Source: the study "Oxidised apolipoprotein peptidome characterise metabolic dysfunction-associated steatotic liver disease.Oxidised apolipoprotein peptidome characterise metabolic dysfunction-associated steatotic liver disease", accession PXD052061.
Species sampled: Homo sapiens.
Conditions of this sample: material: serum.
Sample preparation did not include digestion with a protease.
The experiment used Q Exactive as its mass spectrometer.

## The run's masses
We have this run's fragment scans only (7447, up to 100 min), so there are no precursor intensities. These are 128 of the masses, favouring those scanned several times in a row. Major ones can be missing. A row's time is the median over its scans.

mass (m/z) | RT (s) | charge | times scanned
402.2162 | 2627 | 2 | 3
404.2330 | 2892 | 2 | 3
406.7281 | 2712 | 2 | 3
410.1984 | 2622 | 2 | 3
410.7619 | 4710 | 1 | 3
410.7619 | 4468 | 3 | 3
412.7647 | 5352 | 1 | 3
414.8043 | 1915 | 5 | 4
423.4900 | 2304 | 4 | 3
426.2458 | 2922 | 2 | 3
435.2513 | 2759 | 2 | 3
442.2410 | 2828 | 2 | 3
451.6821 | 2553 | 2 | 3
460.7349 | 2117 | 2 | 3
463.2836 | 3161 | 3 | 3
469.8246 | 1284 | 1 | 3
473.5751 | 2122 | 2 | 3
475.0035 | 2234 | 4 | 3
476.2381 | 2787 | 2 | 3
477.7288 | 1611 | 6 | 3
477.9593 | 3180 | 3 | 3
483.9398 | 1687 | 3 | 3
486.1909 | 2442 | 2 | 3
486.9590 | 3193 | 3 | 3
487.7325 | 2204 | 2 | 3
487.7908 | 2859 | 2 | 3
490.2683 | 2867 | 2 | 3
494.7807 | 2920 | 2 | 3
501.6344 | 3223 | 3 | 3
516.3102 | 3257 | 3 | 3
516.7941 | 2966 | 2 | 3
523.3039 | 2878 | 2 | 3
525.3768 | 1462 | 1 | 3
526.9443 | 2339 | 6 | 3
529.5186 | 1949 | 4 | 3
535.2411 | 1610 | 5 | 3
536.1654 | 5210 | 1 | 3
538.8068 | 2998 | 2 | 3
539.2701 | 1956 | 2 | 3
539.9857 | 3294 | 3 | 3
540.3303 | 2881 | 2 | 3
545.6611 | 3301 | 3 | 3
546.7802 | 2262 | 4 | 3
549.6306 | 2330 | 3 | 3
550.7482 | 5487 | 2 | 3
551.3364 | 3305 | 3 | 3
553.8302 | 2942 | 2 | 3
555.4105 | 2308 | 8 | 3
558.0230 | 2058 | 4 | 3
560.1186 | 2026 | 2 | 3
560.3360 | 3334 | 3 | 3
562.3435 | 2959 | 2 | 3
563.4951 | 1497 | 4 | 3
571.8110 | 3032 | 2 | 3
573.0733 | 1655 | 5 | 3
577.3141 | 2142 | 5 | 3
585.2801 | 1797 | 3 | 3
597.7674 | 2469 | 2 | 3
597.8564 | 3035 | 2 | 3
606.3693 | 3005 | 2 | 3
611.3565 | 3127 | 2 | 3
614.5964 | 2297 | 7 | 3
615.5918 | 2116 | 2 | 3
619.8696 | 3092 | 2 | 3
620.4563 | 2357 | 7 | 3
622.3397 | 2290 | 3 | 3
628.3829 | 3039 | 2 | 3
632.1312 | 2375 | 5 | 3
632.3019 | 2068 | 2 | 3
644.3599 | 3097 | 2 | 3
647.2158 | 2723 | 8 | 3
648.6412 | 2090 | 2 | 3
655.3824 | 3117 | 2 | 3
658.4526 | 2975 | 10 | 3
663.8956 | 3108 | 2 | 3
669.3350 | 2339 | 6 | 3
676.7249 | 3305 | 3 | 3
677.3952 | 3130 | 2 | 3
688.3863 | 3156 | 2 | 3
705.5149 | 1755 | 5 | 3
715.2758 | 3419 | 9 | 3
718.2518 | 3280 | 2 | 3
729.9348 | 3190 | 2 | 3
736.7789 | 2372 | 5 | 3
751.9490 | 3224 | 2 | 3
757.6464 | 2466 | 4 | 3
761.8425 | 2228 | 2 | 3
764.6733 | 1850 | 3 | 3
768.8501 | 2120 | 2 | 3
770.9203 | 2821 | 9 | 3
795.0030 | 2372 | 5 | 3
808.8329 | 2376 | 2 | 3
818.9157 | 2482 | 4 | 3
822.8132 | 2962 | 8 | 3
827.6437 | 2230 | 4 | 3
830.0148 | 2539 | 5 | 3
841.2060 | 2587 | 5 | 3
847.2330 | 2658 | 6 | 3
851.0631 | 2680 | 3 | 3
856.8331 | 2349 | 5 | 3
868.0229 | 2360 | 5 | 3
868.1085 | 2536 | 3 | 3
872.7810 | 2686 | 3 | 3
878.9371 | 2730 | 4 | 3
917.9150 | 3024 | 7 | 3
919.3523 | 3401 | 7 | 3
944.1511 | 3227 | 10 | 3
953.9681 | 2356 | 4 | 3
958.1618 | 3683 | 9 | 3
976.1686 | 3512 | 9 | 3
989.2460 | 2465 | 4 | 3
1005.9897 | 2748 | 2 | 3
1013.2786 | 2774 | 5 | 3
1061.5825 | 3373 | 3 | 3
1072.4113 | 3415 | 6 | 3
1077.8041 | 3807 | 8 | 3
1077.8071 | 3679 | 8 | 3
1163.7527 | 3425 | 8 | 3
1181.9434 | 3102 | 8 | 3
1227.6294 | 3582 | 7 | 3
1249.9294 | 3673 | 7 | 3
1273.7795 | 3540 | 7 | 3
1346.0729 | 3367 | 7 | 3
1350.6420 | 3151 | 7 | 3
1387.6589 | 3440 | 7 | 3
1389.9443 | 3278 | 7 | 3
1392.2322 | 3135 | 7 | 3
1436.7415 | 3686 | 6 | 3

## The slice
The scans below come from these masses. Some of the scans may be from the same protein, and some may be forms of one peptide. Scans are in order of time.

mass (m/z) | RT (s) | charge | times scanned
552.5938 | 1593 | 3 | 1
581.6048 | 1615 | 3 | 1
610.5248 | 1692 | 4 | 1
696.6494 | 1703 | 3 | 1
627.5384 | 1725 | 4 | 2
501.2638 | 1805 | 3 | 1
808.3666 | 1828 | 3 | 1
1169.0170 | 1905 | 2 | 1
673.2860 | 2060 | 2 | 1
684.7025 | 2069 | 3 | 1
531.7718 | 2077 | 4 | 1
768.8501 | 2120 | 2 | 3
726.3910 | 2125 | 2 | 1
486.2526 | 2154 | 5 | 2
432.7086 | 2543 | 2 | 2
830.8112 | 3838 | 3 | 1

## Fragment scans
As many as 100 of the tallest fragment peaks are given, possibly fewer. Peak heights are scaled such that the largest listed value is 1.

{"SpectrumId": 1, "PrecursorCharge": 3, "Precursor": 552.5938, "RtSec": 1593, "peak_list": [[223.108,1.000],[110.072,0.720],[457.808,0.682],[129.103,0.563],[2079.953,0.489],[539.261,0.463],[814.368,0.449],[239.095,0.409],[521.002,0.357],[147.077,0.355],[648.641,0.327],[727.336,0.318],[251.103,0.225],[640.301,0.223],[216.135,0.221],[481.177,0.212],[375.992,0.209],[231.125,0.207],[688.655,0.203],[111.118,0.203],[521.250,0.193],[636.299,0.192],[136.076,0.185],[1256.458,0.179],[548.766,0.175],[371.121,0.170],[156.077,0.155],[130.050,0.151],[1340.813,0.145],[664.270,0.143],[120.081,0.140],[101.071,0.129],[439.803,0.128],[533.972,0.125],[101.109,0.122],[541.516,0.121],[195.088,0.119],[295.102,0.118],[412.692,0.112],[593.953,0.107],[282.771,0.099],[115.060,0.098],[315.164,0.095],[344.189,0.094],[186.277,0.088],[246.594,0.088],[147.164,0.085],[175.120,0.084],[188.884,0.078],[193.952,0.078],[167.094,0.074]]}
Assignment: SYSKQFTSSTSYNR
Est. probability: 90%
Fragment annotation: Imm-Q 101.071, Imm-K 101.109, Imm-F 120.081, Imm-Y 136.076, y1 175.120, a2 223.108, b2 251.103, y4-H2O 521.250, y4 539.261, y5 640.301, y6 727.336, y7 814.368

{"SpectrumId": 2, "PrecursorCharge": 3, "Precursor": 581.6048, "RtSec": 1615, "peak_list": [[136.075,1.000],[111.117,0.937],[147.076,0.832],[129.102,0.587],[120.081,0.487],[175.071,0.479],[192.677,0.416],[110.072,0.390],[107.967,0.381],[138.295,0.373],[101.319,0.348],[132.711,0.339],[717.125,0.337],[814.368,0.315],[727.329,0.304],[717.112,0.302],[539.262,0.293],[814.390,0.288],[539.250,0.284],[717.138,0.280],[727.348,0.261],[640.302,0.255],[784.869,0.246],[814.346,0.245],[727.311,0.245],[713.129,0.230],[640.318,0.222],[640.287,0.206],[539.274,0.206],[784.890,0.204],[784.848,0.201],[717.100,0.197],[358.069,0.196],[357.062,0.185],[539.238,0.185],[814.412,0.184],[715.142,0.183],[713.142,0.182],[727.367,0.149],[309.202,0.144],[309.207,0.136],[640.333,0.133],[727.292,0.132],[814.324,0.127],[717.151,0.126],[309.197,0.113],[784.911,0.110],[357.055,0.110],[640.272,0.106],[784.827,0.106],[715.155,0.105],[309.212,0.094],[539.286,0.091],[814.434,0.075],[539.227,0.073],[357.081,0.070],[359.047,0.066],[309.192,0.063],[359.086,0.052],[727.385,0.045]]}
Relative to scan 1, the neutral mass is about 87.03 Da heavier. Recurring here: that scan's y4, y5, y6 and y7.
Assignment: SSYSKQFTSSTSYNR
Est. probability: 90%
Fragment annotation: Imm-F 120.081, Imm-Y 136.075, a2 147.076, b2 175.071, y4 539.262, y5 640.302, y6 727.329, b14²⁺ 784.848, y13²⁺ 784.869, y7 814.368

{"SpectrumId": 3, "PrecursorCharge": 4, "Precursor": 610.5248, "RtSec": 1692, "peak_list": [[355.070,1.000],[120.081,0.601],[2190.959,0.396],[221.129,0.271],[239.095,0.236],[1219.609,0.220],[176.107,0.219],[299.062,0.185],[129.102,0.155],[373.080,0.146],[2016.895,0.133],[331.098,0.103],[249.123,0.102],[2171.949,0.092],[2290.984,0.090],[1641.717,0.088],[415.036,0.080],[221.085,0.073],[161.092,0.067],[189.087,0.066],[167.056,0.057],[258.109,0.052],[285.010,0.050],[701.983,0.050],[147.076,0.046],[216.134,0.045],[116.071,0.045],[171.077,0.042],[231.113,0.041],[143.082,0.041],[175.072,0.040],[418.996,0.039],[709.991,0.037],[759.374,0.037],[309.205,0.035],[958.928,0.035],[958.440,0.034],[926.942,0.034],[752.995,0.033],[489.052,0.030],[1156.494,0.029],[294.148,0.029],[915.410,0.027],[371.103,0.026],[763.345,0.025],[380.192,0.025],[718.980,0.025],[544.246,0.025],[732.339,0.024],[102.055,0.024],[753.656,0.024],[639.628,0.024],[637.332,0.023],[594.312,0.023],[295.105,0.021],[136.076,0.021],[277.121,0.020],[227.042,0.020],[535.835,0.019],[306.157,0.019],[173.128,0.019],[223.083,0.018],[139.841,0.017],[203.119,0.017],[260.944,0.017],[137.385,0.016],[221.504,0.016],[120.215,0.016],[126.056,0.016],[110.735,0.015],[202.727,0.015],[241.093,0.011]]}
Assignment: FTSSTSYNRGDSTFESKSYKM[Oxidation]
Est. probability: 90%
Fragment annotation: Imm-E 102.055, Imm-F 120.081, Imm-Y 136.076, a2 221.129, b2-H2O 231.113, b2 249.123, y2-NH3 277.121, y2 294.148, y6²⁺ 380.192, y4 544.246, y18³⁺ 701.983, y6 759.374, y16²⁺ 958.440, y17 2016.895, y19 2190.959

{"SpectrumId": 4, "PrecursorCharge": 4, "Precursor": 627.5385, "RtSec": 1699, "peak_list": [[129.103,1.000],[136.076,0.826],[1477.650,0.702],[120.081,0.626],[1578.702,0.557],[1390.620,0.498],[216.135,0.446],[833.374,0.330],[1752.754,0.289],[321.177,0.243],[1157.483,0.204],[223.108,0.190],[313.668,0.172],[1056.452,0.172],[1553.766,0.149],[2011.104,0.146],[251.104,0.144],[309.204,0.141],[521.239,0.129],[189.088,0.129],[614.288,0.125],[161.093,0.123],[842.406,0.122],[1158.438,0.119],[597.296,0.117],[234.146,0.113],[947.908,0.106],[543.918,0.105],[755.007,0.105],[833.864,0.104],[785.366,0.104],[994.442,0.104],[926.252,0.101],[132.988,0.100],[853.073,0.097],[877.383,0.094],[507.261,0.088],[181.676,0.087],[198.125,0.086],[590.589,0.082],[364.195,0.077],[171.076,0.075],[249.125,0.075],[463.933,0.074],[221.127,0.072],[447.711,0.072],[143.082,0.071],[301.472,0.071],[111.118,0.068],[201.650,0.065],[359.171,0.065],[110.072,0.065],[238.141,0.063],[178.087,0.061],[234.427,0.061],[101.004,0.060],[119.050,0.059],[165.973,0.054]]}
Assignment: YSKQFTSSTSYNRGDSTFESKS
Est. probability: 99%
Fragment annotation: Imm-F 120.081, Imm-Y 136.076, y3²⁺ 161.093, internal-TS-H2O 171.076, internal-TS 189.088, y2-H2O 216.135, internal-FT-CO 221.127, a2 223.108, y2 234.146, internal-FT 249.125, b2 251.104, y3 321.177, b4 507.261, y5 597.296, y11²⁺ 614.288, y7 785.366, y15²⁺ 833.374, b7 842.406, y19-NH3²⁺ 1056.452, y12 1390.620, y13 1477.650, y14 1578.702, y16 1752.754

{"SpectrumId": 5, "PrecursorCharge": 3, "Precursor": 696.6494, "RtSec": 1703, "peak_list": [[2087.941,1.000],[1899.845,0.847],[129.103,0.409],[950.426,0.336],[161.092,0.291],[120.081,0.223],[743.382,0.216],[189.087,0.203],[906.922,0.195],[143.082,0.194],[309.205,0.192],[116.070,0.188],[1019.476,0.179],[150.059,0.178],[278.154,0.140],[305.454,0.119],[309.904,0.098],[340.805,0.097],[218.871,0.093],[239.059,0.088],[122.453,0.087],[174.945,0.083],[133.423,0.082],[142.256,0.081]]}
Assignment: STSYNRGDSTFESKSYKM
Est. probability: 90%
Fragment annotation: Imm-F 120.081, y1 150.059, a2 161.092, b2 189.087, y2 278.154, y6 743.382, y15²⁺ 906.922, y16²⁺ 950.426, y8 1019.476, y16 1899.845, prec 2087.941

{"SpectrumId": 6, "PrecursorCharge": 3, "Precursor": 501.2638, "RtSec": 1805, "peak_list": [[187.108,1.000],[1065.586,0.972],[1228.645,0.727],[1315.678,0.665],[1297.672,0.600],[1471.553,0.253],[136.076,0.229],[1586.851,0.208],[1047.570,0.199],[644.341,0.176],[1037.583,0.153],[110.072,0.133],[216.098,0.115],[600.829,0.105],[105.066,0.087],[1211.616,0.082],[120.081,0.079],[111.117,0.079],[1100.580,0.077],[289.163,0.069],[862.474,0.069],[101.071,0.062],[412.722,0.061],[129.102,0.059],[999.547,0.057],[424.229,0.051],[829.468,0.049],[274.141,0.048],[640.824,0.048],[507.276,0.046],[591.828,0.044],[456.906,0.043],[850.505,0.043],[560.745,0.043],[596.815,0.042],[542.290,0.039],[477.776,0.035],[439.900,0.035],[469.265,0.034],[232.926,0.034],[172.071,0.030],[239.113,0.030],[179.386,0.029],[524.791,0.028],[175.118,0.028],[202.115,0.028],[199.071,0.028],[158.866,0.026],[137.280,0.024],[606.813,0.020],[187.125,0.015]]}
Assignment: SQTHTIRIQYSPA
Est. probability: 99%
Fragment annotation: Imm-Q 101.071, Imm-H 110.072, Imm-Y 136.076, y2 187.108, b2-NH3 199.071, b2 216.098, internal-TH 239.113, y3 274.141, b7²⁺ 412.722, b8²⁺ 469.265, y9²⁺ 524.791, a9 1037.583, b9-H2O 1047.570, b9 1065.586, b10-NH3 1211.616, b10 1228.645, b11-H2O 1297.672, b11 1315.678

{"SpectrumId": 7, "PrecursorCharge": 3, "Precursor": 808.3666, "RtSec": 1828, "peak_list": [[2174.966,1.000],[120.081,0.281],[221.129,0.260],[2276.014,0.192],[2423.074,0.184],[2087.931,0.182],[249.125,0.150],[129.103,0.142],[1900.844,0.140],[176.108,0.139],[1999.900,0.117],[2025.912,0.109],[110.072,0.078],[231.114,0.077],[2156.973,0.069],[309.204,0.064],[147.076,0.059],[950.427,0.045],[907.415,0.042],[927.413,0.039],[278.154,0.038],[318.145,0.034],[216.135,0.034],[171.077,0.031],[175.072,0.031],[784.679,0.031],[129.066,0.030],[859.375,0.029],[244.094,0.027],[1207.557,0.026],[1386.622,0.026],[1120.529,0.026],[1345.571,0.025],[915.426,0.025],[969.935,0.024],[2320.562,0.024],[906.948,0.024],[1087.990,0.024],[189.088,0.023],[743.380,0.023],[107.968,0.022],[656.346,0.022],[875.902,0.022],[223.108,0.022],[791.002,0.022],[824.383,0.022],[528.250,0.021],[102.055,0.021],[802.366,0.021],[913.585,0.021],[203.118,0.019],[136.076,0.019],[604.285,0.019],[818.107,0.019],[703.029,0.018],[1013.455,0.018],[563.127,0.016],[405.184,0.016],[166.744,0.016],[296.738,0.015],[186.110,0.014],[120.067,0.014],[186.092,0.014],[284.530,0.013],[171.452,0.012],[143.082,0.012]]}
Relative to scan 3, this peptide measures about 15.99 Da lighter. Recurring here: scan 3's b2. Shifted by that mass, divided by the ion's charge: scan 3's y2 to 278.154, y4 to 528.250, y6 to 743.380, y16²⁺ to 950.427, y19 to 2174.966.
Assignment: FTSSTSYNRGDSTFESKSYKM
Est. probability: 99%
Fragment annotation: Imm-E 102.055, Imm-F 120.081, Imm-Y 136.076, internal-SS-CO 147.076, internal-TS-H2O 171.077, internal-SS 175.072, internal-TS 189.088, internal-SK 216.135, a2 221.129, b2-H2O 231.114, b2 249.125, y2 278.154, b3-H2O 318.145, b4-H2O 405.184, y4 528.250, y10²⁺ 604.285, y5 656.346, y6 743.380, prec-H2O³⁺ 802.366, y16²⁺ 950.427, y19²⁺ 1087.990, y9 1120.529, y10 1207.557, y18 2087.931, y19-H2O 2156.973, y19 2174.966, y20 2276.014, prec 2423.074

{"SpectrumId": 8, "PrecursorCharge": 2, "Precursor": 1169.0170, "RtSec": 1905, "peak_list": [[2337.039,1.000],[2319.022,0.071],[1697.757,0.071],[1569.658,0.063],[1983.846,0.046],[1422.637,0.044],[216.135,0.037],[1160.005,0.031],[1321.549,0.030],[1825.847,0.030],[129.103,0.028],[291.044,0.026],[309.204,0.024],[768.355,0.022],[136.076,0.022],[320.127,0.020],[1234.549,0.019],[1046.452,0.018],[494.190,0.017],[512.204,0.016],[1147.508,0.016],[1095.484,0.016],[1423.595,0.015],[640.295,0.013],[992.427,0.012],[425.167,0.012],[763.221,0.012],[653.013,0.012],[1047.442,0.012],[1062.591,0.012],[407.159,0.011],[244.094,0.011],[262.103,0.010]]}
Assignment: SSSYSKQFTSSTSYNRGDSTF
Est. probability: 99%
Fragment annotation: Imm-Y 136.076, b3-H2O 244.094, b3 262.103, b4-H2O 407.159, b4 425.167, b5-H2O 494.190, b5 512.204, b6 640.295, b7 768.355, b18²⁺ 992.427, y9 1046.452, y10 1147.508, prec-H2O²⁺ 1160.005, y11 1234.549, y12 1321.549, y13 1422.637, y14 1569.658, y15 1697.757, y16 1825.847, b18 1983.846, prec 2337.039

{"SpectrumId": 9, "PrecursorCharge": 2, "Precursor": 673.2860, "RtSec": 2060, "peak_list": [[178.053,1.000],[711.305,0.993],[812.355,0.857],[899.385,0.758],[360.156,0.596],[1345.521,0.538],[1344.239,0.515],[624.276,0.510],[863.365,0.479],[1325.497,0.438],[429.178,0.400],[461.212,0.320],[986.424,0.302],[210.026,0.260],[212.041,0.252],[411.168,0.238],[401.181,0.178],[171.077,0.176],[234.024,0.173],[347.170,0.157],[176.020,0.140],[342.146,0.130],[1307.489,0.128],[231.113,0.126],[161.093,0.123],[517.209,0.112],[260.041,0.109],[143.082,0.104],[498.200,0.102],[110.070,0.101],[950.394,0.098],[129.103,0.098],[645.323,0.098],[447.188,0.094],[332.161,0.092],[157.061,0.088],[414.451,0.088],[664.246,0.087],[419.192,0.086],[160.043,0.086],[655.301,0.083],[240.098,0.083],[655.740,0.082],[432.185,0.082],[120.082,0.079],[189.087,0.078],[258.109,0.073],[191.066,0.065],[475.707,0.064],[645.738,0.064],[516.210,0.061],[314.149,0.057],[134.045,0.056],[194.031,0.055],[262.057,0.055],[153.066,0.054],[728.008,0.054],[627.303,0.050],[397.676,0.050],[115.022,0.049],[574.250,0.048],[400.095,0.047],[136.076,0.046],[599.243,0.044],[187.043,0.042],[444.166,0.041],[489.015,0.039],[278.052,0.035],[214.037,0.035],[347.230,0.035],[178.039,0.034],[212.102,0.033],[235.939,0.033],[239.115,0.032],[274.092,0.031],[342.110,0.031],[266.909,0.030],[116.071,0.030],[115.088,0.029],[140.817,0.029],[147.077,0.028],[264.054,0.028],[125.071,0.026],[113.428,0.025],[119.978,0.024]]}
Assignment: [Gln->pyro-Glu]-QFTSSTSYNRGD
Est. probability: 99%
Fragment annotation: Imm-F 120.082, y1 134.045, Imm-Y 136.076, internal-TS-CO 161.093, internal-TS-H2O 171.077, internal-TS 189.087, y2 191.066, a2 231.113, a3 332.161, b3-H2O 342.146, y3 347.170, b3 360.156, y7-H2O²⁺ 397.676, a4 419.192, b4-H2O 429.178, b4 447.188, y4 461.212, b5-H2O 516.210, y5 624.276, y6 711.305, y7 812.355, y8 899.385, y9 986.424

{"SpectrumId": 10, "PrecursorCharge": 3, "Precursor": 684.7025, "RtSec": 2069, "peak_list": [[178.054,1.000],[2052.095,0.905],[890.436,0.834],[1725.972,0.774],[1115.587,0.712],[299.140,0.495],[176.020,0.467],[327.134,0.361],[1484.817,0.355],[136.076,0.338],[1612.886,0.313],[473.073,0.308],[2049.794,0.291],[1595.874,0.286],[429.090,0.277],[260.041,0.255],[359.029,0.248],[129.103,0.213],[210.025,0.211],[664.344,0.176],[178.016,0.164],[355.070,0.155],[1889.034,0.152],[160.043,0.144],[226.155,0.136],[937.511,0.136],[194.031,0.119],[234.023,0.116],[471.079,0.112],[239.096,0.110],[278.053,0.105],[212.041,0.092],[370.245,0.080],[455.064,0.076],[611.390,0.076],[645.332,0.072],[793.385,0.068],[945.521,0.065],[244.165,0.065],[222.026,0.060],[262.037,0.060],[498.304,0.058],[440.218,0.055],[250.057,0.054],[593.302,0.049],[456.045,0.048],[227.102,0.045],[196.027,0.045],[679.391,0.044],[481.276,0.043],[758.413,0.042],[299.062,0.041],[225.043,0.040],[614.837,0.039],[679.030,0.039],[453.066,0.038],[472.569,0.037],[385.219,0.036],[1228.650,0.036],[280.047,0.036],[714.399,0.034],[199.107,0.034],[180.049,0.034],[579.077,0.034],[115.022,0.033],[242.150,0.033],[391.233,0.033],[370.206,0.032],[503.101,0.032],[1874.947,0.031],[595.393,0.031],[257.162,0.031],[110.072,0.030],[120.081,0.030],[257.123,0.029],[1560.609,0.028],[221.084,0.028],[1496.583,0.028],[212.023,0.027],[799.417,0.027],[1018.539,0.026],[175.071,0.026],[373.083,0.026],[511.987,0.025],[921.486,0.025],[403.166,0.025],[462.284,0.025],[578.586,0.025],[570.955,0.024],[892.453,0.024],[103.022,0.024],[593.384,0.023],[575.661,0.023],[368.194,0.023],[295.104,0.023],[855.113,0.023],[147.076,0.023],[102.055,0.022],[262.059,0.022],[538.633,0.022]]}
Assignment: YYLQGAKIPKPEASFSPR
Est. probability: 99%
Fragment annotation: Imm-E 102.055, Imm-F 120.081, Imm-Y 136.076, internal-PE-CO 199.107, internal-PK 226.155, internal-PE 227.102, internal-LQ 242.150, internal-QGA 257.123, internal-GAK 257.162, a2 299.140, b2 327.134, internal-LQGA 370.206, internal-GAKI 370.245, internal-QGAK 385.219, b3 440.218, y5 593.302, y11²⁺ 614.837, y6 664.344, prec-NH3³⁺ 679.030, y13²⁺ 714.399, y7 793.385, y8 890.436, b8 937.511, y9 1018.539, y10 1115.587, y11 1228.650, y14 1484.817, y15-NH3 1595.874, y15 1612.886, y16 1725.972, y17 1889.034, prec 2052.095

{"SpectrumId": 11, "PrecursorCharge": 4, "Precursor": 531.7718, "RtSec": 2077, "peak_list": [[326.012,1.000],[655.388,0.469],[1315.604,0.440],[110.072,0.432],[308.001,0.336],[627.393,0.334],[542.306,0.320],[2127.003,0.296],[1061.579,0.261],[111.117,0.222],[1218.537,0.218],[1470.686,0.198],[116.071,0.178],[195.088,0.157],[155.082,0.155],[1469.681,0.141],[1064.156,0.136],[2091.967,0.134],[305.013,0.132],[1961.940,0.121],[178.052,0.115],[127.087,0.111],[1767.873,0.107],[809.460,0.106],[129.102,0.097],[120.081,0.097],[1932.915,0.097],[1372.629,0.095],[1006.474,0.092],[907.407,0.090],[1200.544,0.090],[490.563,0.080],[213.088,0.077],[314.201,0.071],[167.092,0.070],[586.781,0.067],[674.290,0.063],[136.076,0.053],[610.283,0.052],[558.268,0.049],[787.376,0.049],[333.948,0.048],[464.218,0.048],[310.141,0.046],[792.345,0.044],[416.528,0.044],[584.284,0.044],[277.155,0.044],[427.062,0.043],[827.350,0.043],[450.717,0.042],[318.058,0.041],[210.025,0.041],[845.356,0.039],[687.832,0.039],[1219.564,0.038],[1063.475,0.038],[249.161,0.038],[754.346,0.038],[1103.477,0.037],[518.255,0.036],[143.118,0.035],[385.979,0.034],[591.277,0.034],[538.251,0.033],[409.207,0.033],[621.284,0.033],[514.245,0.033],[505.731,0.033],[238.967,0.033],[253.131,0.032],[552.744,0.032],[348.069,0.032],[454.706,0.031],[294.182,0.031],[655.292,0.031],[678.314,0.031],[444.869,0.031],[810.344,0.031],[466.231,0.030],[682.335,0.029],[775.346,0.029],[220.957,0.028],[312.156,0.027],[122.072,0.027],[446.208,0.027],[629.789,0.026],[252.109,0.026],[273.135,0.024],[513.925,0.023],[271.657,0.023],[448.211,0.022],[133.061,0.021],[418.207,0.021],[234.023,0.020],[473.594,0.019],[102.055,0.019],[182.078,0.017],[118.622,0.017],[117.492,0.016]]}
Assignment: SRQLGLPGPPDVPDHAAYHP
Est. probability: 99%
Fragment annotation: Imm-H 110.072, y1 116.071, Imm-Y 136.076, y2 253.131, b5²⁺ 271.657, internal-PPD 310.141, internal-PDV 312.156, internal-PPDV 409.207, internal-PGPPD 464.218, y14³⁺ 490.563, b5 542.306, y5 558.268, internal-PPDVPD 621.284, a6 627.393, b6 655.388, y7-H2O 792.345, b8 809.460, y7 810.344, y8 907.407, y9 1006.474, y10-H2O 1103.477, y11-H2O 1200.544, y11 1218.537, y12 1315.604, y13 1372.629, y14 1469.681, y14 iso1 1470.686

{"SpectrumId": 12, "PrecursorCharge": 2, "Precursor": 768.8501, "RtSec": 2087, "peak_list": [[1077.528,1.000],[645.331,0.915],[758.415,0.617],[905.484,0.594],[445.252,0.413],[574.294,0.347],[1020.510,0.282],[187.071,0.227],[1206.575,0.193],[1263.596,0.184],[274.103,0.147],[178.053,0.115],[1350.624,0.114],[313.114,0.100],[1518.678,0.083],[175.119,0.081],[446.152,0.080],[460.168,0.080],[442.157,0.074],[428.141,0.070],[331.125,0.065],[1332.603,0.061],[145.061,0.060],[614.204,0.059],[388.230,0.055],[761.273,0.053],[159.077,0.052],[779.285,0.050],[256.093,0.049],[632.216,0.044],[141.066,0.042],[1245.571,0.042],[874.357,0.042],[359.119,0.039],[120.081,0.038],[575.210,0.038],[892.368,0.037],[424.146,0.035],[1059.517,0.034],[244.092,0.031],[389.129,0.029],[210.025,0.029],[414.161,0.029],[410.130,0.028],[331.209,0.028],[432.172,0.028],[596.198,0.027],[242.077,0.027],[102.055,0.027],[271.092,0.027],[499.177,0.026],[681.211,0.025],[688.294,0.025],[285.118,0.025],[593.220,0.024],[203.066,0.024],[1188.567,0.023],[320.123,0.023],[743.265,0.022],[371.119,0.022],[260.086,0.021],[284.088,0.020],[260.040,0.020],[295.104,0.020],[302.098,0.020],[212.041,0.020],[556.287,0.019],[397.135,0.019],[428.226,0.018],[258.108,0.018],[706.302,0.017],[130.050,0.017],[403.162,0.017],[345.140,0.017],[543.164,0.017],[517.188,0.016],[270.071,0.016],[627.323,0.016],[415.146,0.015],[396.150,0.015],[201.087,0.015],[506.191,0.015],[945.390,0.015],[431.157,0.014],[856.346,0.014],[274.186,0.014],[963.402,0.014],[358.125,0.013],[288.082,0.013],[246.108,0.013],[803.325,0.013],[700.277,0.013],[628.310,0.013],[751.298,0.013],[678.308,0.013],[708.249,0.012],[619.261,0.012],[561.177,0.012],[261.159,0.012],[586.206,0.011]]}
Assignment: ADSGEGDFLAEGGGVR
Est. probability: 99%
Fragment annotation: Imm-E 102.055, Imm-F 120.081, internal-SG 145.061, a2 159.077, y1 175.119, b2 187.071, internal-AE 201.087, internal-DS 203.066, internal-DSG-H2O 242.077, internal-GEG 244.092, a3 246.108, b3-H2O 256.093, internal-AEG 258.108, internal-DSG 260.086, internal-FL 261.159, b3 274.103, y2 274.186, internal-EGD-H2O 284.088, internal-EGD 302.098, b4-H2O 313.114, internal-GDF 320.123, b4 331.125, y3 331.209, internal-GEGD 359.119, y4 388.230, internal-DSGE 389.129, y5-NH3 428.226, a5 432.172, b5-H2O 442.157, y5 445.252, b5 460.168, b6-H2O 499.177, b6 517.188, y6-H2O 556.287, y6 574.294, b7-H2O 614.204, y7-H2O 627.323, y7-NH3 628.310, b7 632.216, y7 645.331, y8 758.415, b8-H2O 761.273, b8 779.285, b9-H2O 874.357, b9 892.368, y9 905.484, b10-H2O 945.390, b10 963.402, y10 1020.510, y11-H2O 1059.517, y11 1077.528, y12-H2O 1188.567, y12 1206.575, y13 1263.596, y14 1350.624

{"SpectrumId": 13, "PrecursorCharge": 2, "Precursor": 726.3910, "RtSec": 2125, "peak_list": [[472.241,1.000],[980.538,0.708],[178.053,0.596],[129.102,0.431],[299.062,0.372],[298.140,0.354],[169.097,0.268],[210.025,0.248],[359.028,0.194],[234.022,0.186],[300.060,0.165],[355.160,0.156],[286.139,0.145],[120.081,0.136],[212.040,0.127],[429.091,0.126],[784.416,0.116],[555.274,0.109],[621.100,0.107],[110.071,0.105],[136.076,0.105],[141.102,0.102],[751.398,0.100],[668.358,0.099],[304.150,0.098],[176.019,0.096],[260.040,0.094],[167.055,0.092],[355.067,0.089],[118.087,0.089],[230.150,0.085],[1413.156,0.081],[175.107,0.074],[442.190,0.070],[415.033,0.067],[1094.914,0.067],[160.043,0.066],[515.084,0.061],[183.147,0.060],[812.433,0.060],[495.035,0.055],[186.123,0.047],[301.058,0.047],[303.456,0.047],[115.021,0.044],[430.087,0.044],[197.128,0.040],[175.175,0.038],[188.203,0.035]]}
Assignment: TKPAASDLPVPAEGV
Est. probability: 90%
Fragment annotation: y1 118.087, y2 175.107, b2 230.150, y3-H2O 286.139, internal-PAE 298.140, y3 304.150, internal-PAEG 355.160, internal-PAASD 442.190, y5 472.241, internal-PAASDL 555.274, y7 668.358, b8 784.416, b10 980.538

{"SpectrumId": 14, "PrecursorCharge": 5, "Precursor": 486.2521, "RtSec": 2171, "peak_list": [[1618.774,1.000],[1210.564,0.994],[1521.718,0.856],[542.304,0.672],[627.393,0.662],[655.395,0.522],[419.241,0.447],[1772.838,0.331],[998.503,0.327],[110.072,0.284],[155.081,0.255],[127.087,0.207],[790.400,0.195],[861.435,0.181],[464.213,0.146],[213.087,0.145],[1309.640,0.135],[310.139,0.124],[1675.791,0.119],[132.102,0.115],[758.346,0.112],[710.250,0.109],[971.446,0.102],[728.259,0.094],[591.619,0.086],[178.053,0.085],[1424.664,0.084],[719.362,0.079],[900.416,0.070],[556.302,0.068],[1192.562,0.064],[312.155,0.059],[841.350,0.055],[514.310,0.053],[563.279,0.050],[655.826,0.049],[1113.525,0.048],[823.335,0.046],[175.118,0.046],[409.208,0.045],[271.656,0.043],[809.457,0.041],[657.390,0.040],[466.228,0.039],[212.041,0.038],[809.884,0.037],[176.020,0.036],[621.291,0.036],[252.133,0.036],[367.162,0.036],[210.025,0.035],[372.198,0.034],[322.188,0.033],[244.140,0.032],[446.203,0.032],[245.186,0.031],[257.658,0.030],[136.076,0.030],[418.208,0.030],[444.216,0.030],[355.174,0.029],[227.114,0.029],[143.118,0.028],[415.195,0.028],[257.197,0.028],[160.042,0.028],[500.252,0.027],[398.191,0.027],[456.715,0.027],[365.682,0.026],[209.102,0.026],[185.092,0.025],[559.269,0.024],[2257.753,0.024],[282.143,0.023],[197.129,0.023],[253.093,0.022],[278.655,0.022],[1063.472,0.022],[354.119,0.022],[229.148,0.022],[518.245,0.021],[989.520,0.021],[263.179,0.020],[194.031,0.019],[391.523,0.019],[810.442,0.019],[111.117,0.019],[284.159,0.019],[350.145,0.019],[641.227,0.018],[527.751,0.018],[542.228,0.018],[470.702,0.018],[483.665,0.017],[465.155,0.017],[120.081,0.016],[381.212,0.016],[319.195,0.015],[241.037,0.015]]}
Against scan 11, the neutral mass is about 303.17 Da heavier. Shared peaks include that scan's b5, b5²⁺, b6 and b8. Moved by the same mass: that scan's y1 to 419.241 (y3 here), y2 to 556.302 (y4 here), y5 to 861.435 (y7 here), y7 to 1113.525 (y9 here), y8 to 1210.564 (y10 here).
Assignment: SRQLGLPGPPDVPDHAAYHPFR
Est. probability: 99%
Fragment annotation: Imm-H 110.072, Imm-F 120.081, internal-PG-CO 127.087, Imm-Y 136.076, internal-PG 155.081, y1 175.118, internal-PD-CO 185.092, internal-VP 197.129, internal-HA 209.102, internal-PD 213.087, b2-NH3 227.114, b2 244.140, internal-PGP 252.133, internal-DH 253.093, b5²⁺ 271.656, y4²⁺ 278.655, internal-PPD 310.139, internal-PDV 312.155, b6-H2O²⁺ 319.195, y2 322.188, internal-PDH 350.145, b3-NH3 355.174, internal-GPPD 367.162, b3 372.198, internal-PPDV 409.208, y3 419.241, internal-PGPPD 464.213, a5 514.310, b5 542.304, y4 556.302, y15³⁺ 559.269, internal-PGPPDV 563.279, y16³⁺ 591.619, internal-PPDVPD 621.291, a6 627.393, b6 655.395, y5 719.362, y6 790.400, b8 809.457, y14²⁺ 809.884, y7 861.435, y8 998.503, y9 1113.525, y10-H2O 1192.562, y10 1210.564, y11 1309.640, y12 1424.664, y13 1521.718, y14 1618.774, y15 1675.791, y16 1772.838

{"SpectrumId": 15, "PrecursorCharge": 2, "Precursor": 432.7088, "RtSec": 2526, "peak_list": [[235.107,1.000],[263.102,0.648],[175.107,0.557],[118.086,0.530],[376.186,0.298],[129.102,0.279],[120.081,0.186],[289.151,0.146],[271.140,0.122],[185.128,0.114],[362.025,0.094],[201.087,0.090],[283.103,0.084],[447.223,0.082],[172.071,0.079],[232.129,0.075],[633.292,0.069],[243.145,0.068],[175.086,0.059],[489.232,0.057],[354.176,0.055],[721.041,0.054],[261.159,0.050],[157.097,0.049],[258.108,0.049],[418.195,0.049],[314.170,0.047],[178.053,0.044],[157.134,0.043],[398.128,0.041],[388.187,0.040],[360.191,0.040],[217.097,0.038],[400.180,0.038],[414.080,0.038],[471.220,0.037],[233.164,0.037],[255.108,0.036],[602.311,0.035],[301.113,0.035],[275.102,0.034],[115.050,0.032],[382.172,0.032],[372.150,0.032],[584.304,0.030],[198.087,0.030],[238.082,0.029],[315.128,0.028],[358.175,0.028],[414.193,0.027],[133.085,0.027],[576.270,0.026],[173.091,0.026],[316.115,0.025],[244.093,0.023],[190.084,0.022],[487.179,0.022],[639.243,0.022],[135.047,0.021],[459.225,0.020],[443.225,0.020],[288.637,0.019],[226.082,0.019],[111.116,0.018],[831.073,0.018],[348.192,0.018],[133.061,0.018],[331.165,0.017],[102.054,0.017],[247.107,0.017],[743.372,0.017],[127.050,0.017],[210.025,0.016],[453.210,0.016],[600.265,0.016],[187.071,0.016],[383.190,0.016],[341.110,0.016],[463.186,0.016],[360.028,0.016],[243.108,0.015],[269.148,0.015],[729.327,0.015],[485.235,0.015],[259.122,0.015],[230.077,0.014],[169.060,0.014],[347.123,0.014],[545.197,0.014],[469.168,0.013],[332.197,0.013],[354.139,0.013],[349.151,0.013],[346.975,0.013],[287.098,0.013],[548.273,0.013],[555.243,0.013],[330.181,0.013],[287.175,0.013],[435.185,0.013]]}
Assignment: DFLAEGGGV
Est. probability: 98%
Fragment annotation: Imm-E 102.054, internal-GG 115.050, y1 118.086, Imm-F 120.081, y2-H2O 157.097, internal-LA-CO 157.134, internal-EG-H2O 169.060, internal-GGG 172.071, internal-AE-CO 173.091, y2 175.107, internal-LA 185.128, internal-EG 187.071, internal-AE 201.087, internal-EGG-H2O 226.082, y3 232.129, internal-FL-CO 233.164, a2 235.107, internal-EGG 244.093, internal-AEG 258.108, internal-FL 261.159, b2 263.102, y4-H2O 271.140, y4 289.151, internal-EGGG 301.113, internal-LAE 314.170, internal-AEGG 315.128, internal-FLA 332.197, a3 348.192, b3-H2O 358.175, b3 376.186, y5-H2O 400.180, y5 418.195, b4 447.223, y6-H2O 471.220, y6 489.232, a5 548.273, b5 576.270, y7-H2O 584.304, y7 602.311, b6 633.292

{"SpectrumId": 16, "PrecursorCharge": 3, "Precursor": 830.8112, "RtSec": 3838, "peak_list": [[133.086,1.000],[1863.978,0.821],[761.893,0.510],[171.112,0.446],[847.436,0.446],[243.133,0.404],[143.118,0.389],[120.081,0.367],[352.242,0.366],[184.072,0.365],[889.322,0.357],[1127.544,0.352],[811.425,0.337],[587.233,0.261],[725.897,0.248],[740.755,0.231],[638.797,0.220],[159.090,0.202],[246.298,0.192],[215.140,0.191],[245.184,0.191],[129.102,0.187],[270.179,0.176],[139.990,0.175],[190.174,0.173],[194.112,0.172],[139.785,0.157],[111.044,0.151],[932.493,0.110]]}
Assignment: LEPSQDEKSIPLIWGAVLLVGLL
Est. probability: 90%
Fragment annotation: Imm-W 159.090, a2 215.140, b2 243.133, y2 245.184, internal-LVG 270.179, b13²⁺ 725.897, b15²⁺ 847.436, b17²⁺ 932.493, b10 1127.544, b17 1863.978

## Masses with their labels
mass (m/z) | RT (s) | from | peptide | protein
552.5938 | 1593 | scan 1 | SYSKQFTSSTSYNR | FGA
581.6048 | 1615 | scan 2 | SSYSKQFTSSTSYNR | FGA
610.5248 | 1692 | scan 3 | FTSSTSYNRGDSTFESKSYKM[Oxidation] | FGA
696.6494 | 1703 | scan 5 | STSYNRGDSTFESKSYKM | FGA
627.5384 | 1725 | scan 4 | YSKQFTSSTSYNRGDSTFESKS | FGA
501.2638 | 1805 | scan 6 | SQTHTIRIQYSPA | PRG4
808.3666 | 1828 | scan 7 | FTSSTSYNRGDSTFESKSYKM | FGA
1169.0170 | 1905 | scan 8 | SSSYSKQFTSSTSYNRGDSTF | FGA
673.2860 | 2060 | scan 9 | [Gln->pyro-Glu]-QFTSSTSYNRGD | FGA
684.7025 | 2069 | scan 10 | YYLQGAKIPKPEASFSPR | ITIH4
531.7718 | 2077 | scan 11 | SRQLGLPGPPDVPDHAAYHP | ITIH4
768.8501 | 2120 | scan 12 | ADSGEGDFLAEGGGVR | FGA
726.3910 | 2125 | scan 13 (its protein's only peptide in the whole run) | TKPAASDLPVPAEGV | CALD1 (rests on one peptide)
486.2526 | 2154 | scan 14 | SRQLGLPGPPDVPDHAAYHPFR | ITIH4
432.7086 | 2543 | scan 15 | DFLAEGGGV | FGA
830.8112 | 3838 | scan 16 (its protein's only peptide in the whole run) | LEPSQDEKSIPLIWGAVLLVGLL | TREML1 (rests on one peptide)

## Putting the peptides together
- Scans 1, 2, 3, 4, 5, 7, 8, 9, 12 and 15: 9 peptides of Fibrinogen alpha chain (FGA, P02671). These scans cover residues 20-35 and 576-603 of its 866 residues.
- Scans 10, 11 and 14: 3 peptides of Inter-alpha-trypsin inhibitor heavy chain H4 (ITIH4, Q14624). These scans cover residues 627-644 and 667-688 of its 930 residues.